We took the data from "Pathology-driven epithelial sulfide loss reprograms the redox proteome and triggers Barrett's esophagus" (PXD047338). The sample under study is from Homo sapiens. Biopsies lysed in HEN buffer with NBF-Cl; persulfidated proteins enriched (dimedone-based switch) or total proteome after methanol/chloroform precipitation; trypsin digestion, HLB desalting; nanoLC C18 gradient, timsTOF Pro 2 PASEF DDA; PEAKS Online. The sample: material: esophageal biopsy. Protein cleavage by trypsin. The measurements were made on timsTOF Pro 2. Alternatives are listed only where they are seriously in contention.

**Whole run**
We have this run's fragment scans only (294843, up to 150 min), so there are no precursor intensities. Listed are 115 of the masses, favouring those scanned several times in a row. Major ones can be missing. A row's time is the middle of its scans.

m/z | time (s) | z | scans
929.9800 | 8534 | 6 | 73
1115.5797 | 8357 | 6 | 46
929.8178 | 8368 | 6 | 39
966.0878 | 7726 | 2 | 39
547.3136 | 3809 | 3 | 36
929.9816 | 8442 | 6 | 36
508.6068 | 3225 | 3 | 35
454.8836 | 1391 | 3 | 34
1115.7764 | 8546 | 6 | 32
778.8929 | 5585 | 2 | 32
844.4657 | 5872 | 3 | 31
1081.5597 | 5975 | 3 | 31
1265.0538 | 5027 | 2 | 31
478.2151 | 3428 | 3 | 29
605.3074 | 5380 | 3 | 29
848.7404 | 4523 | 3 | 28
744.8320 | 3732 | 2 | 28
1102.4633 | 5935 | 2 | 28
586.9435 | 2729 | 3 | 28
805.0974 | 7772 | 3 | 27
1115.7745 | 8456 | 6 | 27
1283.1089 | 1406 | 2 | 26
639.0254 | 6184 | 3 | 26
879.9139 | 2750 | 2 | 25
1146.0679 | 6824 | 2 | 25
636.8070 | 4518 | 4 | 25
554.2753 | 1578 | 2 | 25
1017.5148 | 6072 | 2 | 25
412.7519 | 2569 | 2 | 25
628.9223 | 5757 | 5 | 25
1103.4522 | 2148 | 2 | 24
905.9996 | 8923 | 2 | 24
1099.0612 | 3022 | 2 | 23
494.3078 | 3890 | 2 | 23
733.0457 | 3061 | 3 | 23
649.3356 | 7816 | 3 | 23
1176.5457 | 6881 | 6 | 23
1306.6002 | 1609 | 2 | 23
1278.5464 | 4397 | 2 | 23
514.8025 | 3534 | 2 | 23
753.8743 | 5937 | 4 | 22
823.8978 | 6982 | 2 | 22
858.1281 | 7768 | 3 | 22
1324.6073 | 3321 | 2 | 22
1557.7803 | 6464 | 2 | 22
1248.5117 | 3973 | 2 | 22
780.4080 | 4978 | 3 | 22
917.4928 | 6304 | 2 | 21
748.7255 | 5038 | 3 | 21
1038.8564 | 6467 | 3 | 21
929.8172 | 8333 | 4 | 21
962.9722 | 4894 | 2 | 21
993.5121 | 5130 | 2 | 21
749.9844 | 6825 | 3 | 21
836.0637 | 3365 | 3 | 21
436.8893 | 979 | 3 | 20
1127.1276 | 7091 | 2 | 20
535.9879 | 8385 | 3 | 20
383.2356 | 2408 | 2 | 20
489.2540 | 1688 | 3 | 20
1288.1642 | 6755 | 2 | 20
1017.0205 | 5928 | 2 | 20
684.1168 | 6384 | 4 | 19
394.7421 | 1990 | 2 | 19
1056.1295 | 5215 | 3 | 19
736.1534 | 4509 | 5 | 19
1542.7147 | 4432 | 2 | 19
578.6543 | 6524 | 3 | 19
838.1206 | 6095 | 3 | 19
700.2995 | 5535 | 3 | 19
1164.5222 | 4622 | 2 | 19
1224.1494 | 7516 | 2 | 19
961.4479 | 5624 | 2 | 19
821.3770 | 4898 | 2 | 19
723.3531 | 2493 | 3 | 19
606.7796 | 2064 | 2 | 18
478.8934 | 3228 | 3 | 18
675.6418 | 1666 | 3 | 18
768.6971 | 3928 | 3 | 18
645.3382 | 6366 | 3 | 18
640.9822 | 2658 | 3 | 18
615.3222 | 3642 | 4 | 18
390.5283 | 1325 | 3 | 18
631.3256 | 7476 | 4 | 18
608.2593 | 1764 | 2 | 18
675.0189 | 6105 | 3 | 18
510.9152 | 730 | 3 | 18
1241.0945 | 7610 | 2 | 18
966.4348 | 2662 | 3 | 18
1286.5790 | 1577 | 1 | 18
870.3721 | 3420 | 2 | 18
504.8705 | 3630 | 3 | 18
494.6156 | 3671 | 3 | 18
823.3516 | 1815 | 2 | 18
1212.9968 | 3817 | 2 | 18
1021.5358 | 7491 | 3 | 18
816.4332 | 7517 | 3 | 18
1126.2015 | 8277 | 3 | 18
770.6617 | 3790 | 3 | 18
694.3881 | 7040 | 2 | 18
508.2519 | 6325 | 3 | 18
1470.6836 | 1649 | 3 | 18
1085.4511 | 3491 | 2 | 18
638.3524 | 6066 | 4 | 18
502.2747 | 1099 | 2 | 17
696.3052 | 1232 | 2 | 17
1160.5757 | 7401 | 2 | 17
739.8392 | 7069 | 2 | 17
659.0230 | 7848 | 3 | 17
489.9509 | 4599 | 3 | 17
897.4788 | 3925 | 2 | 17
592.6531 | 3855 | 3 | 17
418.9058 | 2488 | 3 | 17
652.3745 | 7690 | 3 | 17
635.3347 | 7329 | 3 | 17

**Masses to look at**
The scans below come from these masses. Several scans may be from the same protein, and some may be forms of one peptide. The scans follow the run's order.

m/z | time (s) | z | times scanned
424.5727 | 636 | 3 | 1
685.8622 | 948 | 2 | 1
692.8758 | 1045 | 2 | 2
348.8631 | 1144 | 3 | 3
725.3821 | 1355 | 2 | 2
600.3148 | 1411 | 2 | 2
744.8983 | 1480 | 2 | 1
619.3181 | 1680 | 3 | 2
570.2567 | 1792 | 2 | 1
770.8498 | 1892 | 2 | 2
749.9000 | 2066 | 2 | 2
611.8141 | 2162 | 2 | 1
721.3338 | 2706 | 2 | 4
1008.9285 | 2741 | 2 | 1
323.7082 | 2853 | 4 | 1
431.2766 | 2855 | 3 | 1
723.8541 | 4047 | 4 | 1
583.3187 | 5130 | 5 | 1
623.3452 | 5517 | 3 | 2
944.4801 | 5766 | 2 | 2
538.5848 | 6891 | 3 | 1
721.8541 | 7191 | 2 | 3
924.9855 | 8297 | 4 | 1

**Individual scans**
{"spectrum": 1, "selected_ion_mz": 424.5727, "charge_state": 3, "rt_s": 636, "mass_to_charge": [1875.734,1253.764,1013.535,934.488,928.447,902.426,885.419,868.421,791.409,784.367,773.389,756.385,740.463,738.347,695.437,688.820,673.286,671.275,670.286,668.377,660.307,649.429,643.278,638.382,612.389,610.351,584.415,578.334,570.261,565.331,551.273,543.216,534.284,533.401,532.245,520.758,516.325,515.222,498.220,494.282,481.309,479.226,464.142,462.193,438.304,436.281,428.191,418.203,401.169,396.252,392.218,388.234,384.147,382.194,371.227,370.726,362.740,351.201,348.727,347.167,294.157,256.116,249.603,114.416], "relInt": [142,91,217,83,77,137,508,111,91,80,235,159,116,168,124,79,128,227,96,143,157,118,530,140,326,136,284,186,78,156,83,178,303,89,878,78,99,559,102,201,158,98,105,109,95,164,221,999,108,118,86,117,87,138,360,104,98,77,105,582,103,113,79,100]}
Call: KIKELQNAGDR, 0.99
From: Plectin (PLEC, Q15149)
Peak identities:
347.167: y3
371.227: internal IKE
418.203: y4
481.309: b4-H2O
515.222: y5-NH3
532.245: y5
643.278: y6-NH3
660.307: y6
740.463: b6
773.389: y7
902.426: y8

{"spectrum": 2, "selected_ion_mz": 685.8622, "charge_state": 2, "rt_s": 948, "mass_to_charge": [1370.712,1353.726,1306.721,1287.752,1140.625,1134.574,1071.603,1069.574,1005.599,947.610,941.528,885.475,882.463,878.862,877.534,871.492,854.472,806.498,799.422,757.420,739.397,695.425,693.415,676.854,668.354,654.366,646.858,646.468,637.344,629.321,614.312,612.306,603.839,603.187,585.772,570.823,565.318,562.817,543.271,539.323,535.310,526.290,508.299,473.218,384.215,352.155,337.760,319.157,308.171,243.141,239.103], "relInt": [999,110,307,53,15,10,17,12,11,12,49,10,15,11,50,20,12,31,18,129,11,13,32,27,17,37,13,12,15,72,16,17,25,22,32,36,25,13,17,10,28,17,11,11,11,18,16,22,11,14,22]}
Call: ETAQAIKGM(+15.99)HIR, 0.99
From: Large ribosomal subunit protein uL22 (RPL17, P18621)
Peak identities:
508.299: y4-CH4SO
535.310: y9^2
565.318: y5-CH4SO
570.823: y10^2
614.312: b6
629.321: y5
676.854: precursor-H2O^2
693.415: y6-CH4SO
757.420: y6
799.422: b8
806.498: y7-CH4SO
877.534: y8-CH4SO
882.463: b9-CH4SO
941.528: y8
1069.574: y9
1140.625: y10
1370.712: precursor

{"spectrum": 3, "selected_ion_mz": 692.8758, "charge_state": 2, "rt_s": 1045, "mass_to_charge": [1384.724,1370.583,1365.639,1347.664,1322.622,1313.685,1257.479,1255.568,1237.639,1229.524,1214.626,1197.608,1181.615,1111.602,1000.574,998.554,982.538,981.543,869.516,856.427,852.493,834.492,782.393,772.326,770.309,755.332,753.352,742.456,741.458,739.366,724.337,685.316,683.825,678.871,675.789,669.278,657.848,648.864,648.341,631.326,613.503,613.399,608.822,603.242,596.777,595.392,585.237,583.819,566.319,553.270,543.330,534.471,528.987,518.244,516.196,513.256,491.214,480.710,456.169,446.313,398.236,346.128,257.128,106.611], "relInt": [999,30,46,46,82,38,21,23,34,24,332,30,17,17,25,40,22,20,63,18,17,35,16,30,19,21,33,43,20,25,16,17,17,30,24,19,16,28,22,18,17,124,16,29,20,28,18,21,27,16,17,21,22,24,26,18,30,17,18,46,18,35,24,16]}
Call: AVSEEQQPALKGK, 0.99
From: ATP-binding cassette sub-family F member 1 (ABCF1, Q8NE71)
Peak identities:
613.399: y6
648.341: y12-H2O^2
741.458: y7
852.493: y8-NH3
869.516: y8
981.543: y9-NH3
982.538: y9-NH3 isotope
998.554: y9
1181.615: b11
1197.608: y11-NH3
1214.626: y11
1313.685: y12

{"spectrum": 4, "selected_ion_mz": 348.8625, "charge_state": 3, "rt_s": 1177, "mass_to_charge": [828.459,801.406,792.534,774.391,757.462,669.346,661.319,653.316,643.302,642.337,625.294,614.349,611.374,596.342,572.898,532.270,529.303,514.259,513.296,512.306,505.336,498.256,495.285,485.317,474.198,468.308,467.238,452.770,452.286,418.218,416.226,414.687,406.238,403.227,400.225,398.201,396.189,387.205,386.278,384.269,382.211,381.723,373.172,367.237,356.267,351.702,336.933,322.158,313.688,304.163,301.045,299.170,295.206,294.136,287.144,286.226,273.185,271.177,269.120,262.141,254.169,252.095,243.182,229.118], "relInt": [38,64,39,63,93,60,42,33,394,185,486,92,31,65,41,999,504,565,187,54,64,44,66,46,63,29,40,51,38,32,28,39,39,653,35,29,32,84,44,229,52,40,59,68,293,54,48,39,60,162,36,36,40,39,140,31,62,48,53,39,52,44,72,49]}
Call: KAALEEVER, 0.98
From: Plectin (PLEC, Q15149)
Peak identities:
229.118: internal EV
243.182: a3
271.177: b3
304.163: y2
322.158: y5-H2O^2
367.237: b4-NH3
403.227: y3
495.285: b5-H2O
513.296: b5
514.259: y4-H2O
532.270: y4
614.349: a6
642.337: b6
643.302: y5-H2O
661.319: y5
774.391: y6

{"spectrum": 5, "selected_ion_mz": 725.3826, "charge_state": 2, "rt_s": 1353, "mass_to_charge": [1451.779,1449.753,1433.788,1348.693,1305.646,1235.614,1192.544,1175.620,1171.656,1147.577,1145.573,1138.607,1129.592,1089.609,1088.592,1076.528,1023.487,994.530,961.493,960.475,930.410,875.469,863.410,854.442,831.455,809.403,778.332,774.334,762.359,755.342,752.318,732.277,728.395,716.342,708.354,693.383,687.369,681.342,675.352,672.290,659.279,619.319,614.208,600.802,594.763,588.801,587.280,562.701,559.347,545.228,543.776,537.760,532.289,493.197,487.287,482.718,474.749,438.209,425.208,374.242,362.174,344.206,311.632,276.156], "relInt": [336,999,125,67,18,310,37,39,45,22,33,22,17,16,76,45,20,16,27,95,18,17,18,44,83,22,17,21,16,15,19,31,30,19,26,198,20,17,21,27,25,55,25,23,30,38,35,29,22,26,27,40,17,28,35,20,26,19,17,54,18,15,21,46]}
Call: TIM(+15.99)KENTELVQK, 0.99
From: Transport and Golgi organization protein 1 homolog (MIA3, Q5JRA6)
Peak identities:
362.174: b3
374.242: y3
619.319: b5
693.383: precursor-CH4SO^2
716.342: b6-NH3
831.455: y7
1076.528: b9
1088.592: y9
1175.620: b10
1235.614: y10
1348.693: y11
1449.753: precursor

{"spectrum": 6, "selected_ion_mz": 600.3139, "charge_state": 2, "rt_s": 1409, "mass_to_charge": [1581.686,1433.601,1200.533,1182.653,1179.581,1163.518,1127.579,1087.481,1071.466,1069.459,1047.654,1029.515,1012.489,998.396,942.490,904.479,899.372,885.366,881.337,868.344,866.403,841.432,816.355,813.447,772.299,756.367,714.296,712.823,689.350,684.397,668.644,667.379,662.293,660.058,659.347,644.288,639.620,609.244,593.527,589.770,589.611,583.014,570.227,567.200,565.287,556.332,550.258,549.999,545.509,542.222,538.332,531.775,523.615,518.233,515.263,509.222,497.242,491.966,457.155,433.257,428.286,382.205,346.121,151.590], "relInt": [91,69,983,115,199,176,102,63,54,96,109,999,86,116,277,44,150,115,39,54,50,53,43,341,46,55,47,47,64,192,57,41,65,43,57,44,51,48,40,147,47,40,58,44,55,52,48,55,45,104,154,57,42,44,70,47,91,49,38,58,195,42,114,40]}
Compared with scan 3, the neutral mass is about 185.12 Da lighter. Moved by the same mass: that scan's y6 to 428.286 (y4 here), y8 to 684.397 (y6 here), y9 to 813.447 (y7 here), y11 to 1029.515 (y9 here).
Call: AVSEEQQPALK, 0.99
From: ATP-binding cassette sub-family F member 1 (ABCF1, Q8NE71)
Peak identities:
346.121: internal SEE
428.286: y4
515.263: y9^2
644.288: b6
667.379: y6-NH3
684.397: y6
813.447: y7
942.490: y8
1012.489: y9-NH3
1029.515: y9

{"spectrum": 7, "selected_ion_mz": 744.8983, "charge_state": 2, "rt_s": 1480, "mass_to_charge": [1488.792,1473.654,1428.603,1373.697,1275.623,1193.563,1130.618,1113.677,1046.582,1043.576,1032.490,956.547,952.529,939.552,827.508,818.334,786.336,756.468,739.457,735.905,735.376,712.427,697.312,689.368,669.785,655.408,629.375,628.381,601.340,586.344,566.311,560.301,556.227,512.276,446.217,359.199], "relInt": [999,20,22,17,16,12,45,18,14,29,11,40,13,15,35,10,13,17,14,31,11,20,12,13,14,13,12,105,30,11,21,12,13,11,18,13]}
Call: STVASSEAKPAATIR, 0.99
From: Nuclear factor related to kappa-B-binding protein (NFRKB, Q6P4R8)
Peak identities:
359.199: b4
446.217: b5
601.340: y12^2
628.381: y6
735.905: precursor-H2O^2
739.457: y7-NH3
756.468: y7
827.508: y8
956.547: y9
1043.576: y10
1130.618: y11
1488.792: precursor

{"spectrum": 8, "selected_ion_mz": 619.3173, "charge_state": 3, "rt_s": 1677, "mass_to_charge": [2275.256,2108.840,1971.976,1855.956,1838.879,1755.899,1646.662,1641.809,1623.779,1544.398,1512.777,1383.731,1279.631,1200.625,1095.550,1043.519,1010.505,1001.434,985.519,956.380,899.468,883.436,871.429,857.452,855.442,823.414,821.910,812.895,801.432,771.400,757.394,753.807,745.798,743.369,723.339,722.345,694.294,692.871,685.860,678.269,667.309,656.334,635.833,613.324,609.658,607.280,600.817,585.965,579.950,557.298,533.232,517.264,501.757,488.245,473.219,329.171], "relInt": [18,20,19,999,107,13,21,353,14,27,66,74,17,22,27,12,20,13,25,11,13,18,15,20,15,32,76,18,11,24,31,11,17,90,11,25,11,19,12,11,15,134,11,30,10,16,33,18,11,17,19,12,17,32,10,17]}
Call: none found

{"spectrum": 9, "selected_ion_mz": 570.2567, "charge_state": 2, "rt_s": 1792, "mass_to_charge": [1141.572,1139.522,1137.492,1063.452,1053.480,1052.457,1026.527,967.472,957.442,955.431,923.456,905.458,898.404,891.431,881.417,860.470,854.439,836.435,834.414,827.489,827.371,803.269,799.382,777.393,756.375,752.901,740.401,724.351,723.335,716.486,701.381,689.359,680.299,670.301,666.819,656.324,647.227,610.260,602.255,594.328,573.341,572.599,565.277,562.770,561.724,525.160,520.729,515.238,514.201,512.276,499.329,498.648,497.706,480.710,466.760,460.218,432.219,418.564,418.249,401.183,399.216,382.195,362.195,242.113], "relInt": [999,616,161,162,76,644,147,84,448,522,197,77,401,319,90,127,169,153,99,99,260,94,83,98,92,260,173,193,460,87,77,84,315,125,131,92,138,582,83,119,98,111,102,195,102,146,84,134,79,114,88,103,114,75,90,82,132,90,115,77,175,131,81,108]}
Call: SPGAFDM(+15.99)SGVR, 0.99
From: Epsin-1 (EPN1, Q9Y6I3)
Peak identities:
242.113: b3
460.218: b5
565.277: y5
680.299: y6
827.371: y7
834.414: y8-CH4SO
891.431: y9-CH4SO
898.404: y8
955.431: y9

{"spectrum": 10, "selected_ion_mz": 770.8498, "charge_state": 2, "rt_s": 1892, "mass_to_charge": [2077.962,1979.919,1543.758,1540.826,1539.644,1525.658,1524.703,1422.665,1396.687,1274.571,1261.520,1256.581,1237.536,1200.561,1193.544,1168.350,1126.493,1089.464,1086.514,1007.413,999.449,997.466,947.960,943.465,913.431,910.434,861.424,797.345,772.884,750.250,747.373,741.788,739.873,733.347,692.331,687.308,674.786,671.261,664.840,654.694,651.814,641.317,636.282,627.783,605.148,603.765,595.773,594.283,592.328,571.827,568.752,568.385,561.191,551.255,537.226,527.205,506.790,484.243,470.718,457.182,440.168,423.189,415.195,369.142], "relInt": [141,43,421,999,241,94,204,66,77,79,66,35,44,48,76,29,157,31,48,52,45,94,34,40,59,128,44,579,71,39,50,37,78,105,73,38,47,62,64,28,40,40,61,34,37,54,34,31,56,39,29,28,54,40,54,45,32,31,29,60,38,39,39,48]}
Call: SAQQESLPYNM(+15.99)EK, 0.99
From: Transport and Golgi organization protein 1 homolog (MIA3, Q5JRA6)
Peak identities:
415.195: b4
423.189: y3
527.205: b5-NH3
537.226: y4
627.783: y10^2
733.347: y6-CH4SO
797.345: y6
910.434: y7
997.466: y8
1126.493: y9
1237.536: y10-NH3

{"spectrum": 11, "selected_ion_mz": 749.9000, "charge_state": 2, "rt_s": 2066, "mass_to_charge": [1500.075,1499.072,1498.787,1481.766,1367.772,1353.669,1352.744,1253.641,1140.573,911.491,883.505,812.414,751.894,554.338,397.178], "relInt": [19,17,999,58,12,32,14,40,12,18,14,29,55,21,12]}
Call: RVNAIEEVNNNVK, 0.90
From: ADP-ribosylation factor-binding protein GGA1 (GGA1, Q9UJY5)
Peak identities:
554.338: b5
812.414: b7
883.505: a8
911.491: b8
1253.641: b11

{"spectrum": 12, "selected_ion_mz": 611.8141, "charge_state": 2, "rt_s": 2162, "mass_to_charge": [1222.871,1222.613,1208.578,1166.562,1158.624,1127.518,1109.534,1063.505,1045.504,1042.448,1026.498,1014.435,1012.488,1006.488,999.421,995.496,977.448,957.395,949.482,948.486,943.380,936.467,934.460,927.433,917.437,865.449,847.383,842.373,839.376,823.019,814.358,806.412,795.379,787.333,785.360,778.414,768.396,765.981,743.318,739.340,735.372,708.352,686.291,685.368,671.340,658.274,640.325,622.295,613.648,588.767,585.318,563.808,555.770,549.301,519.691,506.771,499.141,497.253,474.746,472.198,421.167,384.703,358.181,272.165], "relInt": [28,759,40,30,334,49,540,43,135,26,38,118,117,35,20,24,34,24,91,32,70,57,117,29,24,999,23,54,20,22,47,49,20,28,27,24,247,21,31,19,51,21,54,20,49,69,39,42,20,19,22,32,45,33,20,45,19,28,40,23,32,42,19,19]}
Call: IPM(+15.99)PPSSPQPR, 0.99
From: RelA-associated inhibitor (PPP1R13L, Q8WUF5)
Peak identities:
358.181: b3
384.703: y7^2
671.340: y6
768.396: y7
865.449: y8
948.486: y9-CH4SO
1012.488: y9
1109.534: y10
1222.613: precursor

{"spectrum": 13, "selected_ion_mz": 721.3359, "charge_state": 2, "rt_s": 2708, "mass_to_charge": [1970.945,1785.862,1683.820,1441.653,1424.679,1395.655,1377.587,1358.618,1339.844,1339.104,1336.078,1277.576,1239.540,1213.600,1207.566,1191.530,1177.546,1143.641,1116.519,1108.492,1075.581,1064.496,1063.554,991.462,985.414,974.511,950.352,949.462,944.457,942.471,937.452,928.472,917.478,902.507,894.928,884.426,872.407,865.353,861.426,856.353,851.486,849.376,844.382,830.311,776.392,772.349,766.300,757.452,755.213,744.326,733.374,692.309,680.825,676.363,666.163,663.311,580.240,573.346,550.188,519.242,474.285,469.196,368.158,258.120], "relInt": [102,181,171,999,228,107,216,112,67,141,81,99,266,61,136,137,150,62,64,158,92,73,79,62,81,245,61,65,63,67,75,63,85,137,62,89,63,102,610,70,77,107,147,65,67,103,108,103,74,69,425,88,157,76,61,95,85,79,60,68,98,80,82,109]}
Call: SFVDKVGESNNM(+15.99)V, 0.90
From: Vesicle transport protein GOT1B (GOLT1B, Q9Y3E0)
Peak identities:
580.240: y5
676.363: b6
733.374: b7
766.300: y7
949.462: b9
1108.492: y10
1177.546: b11
1207.566: y11
1441.653: precursor

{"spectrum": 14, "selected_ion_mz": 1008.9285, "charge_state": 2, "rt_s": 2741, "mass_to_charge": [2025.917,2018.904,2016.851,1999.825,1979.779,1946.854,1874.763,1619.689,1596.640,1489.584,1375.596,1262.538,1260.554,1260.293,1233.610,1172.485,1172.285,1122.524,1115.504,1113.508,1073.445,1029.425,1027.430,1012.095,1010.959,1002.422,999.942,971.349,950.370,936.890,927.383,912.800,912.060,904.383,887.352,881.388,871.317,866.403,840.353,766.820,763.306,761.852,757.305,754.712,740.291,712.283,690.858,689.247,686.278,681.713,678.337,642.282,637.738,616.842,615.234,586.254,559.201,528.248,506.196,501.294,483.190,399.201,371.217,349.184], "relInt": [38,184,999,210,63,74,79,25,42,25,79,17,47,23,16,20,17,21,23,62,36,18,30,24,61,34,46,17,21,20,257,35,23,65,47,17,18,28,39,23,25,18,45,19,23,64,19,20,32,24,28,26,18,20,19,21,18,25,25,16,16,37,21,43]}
Call: AANAAENDFSVSQAEM(+31.99)SSR, 0.85
From: ATP-binding cassette sub-family F member 1 (ABCF1, Q8NE71)
Peak identities:
349.184: y3
399.201: b5
528.248: b6
642.282: b7
712.283: y6
740.291: b8-NH3
757.305: b8
840.353: y7
887.352: b9-NH3
904.383: b9
927.383: y8
999.942: precursor-H2O^2
1073.445: b11-NH3
1260.554: y11
1375.596: y12
1874.763: y17
2016.851: precursor

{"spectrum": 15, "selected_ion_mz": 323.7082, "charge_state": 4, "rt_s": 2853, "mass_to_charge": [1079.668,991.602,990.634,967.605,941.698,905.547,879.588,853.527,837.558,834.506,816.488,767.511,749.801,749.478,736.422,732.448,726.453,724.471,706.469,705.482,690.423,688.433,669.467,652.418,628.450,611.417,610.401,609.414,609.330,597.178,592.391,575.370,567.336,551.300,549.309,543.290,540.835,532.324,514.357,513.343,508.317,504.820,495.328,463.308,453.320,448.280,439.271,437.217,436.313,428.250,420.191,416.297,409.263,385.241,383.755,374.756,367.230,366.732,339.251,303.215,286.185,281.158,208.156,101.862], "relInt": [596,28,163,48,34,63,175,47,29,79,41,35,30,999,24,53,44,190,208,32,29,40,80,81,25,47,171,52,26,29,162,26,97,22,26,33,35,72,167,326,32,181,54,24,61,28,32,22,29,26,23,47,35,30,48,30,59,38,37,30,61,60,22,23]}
Call: VLAEIPRPLKR, 0.99
From: RelA-associated inhibitor (PPP1R13L, Q8WUF5)
Peak identities:
286.185: y2-NH3
303.215: y2
383.755: y6^2
416.297: y3
504.820: y8^2
508.317: b5-H2O
592.391: internal PRPLK
652.418: y5-NH3
749.478: y6-NH3
879.588: y7
991.602: y8-NH3
1079.668: y9

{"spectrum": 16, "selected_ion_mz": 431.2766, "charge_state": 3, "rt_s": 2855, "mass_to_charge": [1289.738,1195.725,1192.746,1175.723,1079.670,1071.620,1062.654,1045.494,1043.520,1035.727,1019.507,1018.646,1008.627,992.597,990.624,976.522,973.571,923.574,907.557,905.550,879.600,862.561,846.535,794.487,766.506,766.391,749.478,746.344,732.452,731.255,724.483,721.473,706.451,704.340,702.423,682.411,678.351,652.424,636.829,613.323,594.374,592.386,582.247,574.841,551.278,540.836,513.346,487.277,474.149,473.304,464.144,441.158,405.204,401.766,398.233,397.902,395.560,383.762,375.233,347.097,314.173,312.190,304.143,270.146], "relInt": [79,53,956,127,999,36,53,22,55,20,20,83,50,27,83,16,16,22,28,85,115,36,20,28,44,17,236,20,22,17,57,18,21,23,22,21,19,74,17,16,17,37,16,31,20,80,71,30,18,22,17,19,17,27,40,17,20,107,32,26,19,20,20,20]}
Same neutral mass as scan 15, in a different charge state and at about the same time. The peaks in common include scan 15's y6^2, y7 and y9.
Call: VLAEIPRPLKR, 0.99
From: RelA-associated inhibitor (PPP1R13L, Q8WUF5)
Peak identities:
314.173: internal LAE
383.762: y6^2
513.346: y4
652.424: y5-NH3
749.478: y6-NH3
766.506: y6
862.561: y7-NH3
879.600: y7
990.624: y8-H2O
1008.627: y8
1062.654: y9-NH3
1079.670: y9
1175.723: y10-NH3
1192.746: y10

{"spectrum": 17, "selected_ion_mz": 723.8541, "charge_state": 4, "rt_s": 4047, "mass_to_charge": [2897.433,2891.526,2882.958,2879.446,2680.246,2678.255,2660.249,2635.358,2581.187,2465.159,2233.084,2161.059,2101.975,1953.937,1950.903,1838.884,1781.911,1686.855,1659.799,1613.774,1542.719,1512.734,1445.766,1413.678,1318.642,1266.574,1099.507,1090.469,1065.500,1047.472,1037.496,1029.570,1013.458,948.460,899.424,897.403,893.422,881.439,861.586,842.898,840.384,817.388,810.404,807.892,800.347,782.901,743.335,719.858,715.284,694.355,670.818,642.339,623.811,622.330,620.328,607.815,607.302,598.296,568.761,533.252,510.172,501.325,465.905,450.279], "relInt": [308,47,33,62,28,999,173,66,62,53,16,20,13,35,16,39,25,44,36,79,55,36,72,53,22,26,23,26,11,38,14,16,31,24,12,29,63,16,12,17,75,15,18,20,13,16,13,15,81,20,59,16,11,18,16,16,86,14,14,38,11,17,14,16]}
Call: TLPN(+0.98)GRDALDGPAAEAEPEHSFDGLRR, 0.40
From: Plectin (PLEC, Q15149), if the peptide is right
Peak identities:
501.325: y4
598.296: y10-H2O^2
607.302: y10^2
622.330: b6-H2O
840.384: b17^2
842.898: y15^2
893.422: y25^3
1013.458: b20-NH3^2
1037.496: b10-NH3
1065.500: b21^2
1099.507: y9-NH3
1413.678: y12
1542.719: y13
1613.774: y14
1838.884: y17
1953.937: y18
2581.187: y24
2660.249: y25-H2O
2678.255: y25

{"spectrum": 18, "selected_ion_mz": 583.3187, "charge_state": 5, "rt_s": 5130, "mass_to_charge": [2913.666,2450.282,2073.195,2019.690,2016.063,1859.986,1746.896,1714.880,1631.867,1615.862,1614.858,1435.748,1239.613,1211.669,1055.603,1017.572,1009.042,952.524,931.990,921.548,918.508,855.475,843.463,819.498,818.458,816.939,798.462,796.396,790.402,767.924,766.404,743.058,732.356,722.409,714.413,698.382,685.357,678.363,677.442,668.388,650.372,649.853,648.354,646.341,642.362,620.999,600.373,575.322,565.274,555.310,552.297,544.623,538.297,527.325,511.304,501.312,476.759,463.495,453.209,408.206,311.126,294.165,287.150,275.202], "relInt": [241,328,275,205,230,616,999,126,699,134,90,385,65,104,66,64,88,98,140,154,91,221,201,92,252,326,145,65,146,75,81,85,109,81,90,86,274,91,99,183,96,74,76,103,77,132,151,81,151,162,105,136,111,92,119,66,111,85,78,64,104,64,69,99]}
Call: LLEAQIATGGVIDPVHSHRVPVDVAYR, 0.90
From: Plectin (PLEC, Q15149) (or a close relative)
Peak identities:
538.297: b5-NH3
544.623: y14^3
555.310: b5
649.853: y11^2
650.372: b6-H2O
668.388: b6
722.409: b7-NH3
767.924: y13^2
918.508: y8
1211.669: y10
1435.748: y12
1614.858: b16
1615.862: b16 isotope
1631.867: y14
1746.896: y15
1859.986: y16
2016.063: y18

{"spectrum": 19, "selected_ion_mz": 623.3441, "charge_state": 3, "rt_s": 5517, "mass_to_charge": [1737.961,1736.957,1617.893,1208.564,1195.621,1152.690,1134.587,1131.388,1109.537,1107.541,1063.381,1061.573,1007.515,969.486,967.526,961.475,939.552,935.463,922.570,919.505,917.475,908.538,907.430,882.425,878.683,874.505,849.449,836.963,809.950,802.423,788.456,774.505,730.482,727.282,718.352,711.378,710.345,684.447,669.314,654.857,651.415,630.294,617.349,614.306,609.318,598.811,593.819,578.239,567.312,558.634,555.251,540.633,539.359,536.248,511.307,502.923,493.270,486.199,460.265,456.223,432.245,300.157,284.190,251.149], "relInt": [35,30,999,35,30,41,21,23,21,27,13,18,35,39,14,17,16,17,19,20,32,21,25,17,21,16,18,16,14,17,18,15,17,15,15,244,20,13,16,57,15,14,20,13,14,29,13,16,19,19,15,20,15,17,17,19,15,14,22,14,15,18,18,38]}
Call: LHPVILASIVDSYERR, 0.90
From: Eukaryotic translation initiation factor 3 subunit F (EIF3F, O00303)
Peak identities:
251.149: b2
460.265: y3
536.248: internal SYER
617.349: precursor-H2O^3
654.857: y11^2
710.345: y5
711.378: y12^2
907.430: y7-NH3
1107.541: y9-NH3
1195.621: y10
1617.893: y14
1736.957: y15-H2O
1737.961: y15-NH3

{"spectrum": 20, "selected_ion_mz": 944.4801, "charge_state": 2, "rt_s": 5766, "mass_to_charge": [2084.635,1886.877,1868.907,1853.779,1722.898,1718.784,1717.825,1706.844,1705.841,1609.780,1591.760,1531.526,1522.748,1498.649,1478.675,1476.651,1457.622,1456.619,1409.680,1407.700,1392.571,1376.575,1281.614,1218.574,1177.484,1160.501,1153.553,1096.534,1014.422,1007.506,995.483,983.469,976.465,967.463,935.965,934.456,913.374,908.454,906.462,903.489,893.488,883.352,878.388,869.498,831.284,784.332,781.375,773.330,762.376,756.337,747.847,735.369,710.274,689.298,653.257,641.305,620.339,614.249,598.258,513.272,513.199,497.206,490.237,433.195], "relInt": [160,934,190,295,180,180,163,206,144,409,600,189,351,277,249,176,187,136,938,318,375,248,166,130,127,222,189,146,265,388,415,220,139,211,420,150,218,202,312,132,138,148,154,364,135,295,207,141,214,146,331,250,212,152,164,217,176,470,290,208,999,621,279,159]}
Call: AVTGYKDPYTGQQISLF, 0.99
From: Plectin (PLEC, Q15149)
Peak identities:
620.339: b6
641.305: b12^2
735.369: b7
893.488: y8
935.965: precursor-NH3^2
995.483: b9
1096.534: b10
1153.553: b11
1281.614: b12
1409.680: b13
1522.748: b14
1591.760: b15-H2O
1609.780: b15
1705.841: b16-NH3
1706.844: b16-NH3 isotope
1717.825: y15
1722.898: b16

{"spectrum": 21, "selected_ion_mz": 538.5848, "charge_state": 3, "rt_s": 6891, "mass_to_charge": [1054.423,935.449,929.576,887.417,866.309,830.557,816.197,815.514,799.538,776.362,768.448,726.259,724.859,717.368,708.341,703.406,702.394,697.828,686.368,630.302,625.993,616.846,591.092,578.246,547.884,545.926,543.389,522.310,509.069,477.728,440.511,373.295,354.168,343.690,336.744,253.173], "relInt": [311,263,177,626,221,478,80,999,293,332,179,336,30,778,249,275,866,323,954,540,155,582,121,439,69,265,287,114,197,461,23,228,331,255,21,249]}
Call: (-17.03)-QSREEEWFHQVR, 0.90
From: Isoform 3 of Neurotrophic factor BDNF precursor form (BDNF, P23560-3)
Peak identities:
343.690: y5^2
630.302: y9^2
686.368: y5
708.341: y10^2

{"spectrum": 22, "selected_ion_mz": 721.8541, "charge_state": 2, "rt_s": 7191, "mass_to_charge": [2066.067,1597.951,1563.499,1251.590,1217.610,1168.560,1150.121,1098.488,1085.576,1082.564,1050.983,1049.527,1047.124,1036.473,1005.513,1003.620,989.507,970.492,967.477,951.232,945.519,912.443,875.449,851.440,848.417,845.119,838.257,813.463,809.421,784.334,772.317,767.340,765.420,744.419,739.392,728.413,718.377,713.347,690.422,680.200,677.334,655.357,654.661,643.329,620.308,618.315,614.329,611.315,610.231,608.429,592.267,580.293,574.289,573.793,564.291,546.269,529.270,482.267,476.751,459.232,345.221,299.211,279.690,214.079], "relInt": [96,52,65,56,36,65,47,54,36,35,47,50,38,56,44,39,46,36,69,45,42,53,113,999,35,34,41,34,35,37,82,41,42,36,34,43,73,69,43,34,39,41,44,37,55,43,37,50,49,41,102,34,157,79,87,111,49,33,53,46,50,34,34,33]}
Call: (-17.03)-QQGPPTPFDFLGR, 0.90
From: RelA-associated inhibitor (PPP1R13L, Q8WUF5)
Peak identities:
345.221: y3
476.751: y8^2
573.793: y10^2
592.267: b6
713.347: precursor-NH3^2
851.440: y7
1049.527: y9
1098.488: b10
1251.590: b12-NH3

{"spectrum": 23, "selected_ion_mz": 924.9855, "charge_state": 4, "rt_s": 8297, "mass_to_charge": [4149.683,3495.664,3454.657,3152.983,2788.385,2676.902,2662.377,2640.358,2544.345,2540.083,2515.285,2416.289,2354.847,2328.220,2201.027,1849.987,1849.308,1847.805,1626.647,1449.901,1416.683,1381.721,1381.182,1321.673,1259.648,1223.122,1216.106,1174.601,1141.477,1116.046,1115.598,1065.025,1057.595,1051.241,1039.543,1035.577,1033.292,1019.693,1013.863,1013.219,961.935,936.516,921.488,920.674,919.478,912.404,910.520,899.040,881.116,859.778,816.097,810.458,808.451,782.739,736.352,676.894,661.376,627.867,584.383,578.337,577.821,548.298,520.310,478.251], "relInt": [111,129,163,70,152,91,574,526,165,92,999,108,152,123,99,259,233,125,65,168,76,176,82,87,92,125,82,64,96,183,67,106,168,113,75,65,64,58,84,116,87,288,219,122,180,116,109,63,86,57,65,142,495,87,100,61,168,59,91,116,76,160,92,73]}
Call: AGLTLKPQTFPLTVTNRPM(+15.99)M(+15.99)DVAFVQFLASVSGK, 0.90
From: BOS complex subunit NOMO1 (NOMO1, Q15155)
Peak identities:
520.310: b10-H2O^2
548.298: y6
577.821: b11^2
584.383: b6
661.376: y7
676.894: y13^2
808.451: y8
910.520: b9
919.478: y9-NH3
936.516: y9
1035.577: y10
1057.595: b10
1065.025: y19^2
1115.598: b20^2
2515.285: b23
2640.358: y24
2662.377: b24

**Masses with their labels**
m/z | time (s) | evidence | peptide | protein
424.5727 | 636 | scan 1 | KIKELQNAGDR | PLEC
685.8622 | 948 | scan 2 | ETAQAIKGM(+15.99)HIR | RPL17
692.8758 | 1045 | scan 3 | AVSEEQQPALKGK | ABCF1
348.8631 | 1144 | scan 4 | KAALEEVER | PLEC
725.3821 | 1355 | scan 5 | TIM(+15.99)KENTELVQK | MIA3
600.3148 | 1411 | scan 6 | AVSEEQQPALK | ABCF1
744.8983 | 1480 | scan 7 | STVASSEAKPAATIR | NFRKB
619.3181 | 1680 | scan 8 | not assigned | -
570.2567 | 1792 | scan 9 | SPGAFDM(+15.99)SGVR | EPN1
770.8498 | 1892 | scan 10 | SAQQESLPYNM(+15.99)EK | MIA3
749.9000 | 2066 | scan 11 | RVNAIEEVNNNVK | GGA1
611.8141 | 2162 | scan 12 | IPM(+15.99)PPSSPQPR | PPP1R13L
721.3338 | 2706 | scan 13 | SFVDKVGESNNM(+15.99)V | GOLT1B
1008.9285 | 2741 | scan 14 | AANAAENDFSVSQAEM(+31.99)SSR | ABCF1
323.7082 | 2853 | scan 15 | VLAEIPRPLKR | PPP1R13L
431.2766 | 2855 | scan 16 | VLAEIPRPLKR | PPP1R13L
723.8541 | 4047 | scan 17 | TLPN(+0.98)GRDALDGPAAEAEPEHSFDGLRR (only a guess) | PLEC, if the peptide is right
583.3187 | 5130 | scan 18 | LLEAQIATGGVIDPVHSHRVPVDVAYR | PLEC (or a close relative)
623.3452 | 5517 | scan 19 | LHPVILASIVDSYERR | EIF3F
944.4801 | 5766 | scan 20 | AVTGYKDPYTGQQISLF | PLEC
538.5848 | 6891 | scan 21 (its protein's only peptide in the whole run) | (-17.03)-QSREEEWFHQVR | BDNF (rests on one peptide)
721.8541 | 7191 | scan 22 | (-17.03)-QQGPPTPFDFLGR | PPP1R13L
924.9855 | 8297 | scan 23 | AGLTLKPQTFPLTVTNRPM(+15.99)M(+15.99)DVAFVQFLASVSGK | NOMO1

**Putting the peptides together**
- Scans 1, 4, 18 and 20: 4 peptides of Plectin (PLEC, Q15149). These scans cover residues 808-818, 2142-2150, 2910-2926 and 2942-2968 of its 4684 residues. 1 of the peptides could also come from a close relative. Scan 17 may belong here too.
- Scans 3, 6 and 14: 3 peptides of ATP-binding cassette sub-family F member 1 (ABCF1, Q8NE71). These scans cover residues 164-176 and 276-294 of its 845 residues.
- Scans 5 and 10: 2 peptides of Transport and Golgi organization protein 1 homolog (MIA3, Q5JRA6). These scans cover residues 961-973 and 1222-1233 of its 1907 residues.
- Scans 12, 15, 16 and 22: 3 peptides of RelA-associated inhibitor (PPP1R13L, Q8WUF5). These scans cover residues 168-180, 352-362 and 513-523 of its 828 residues.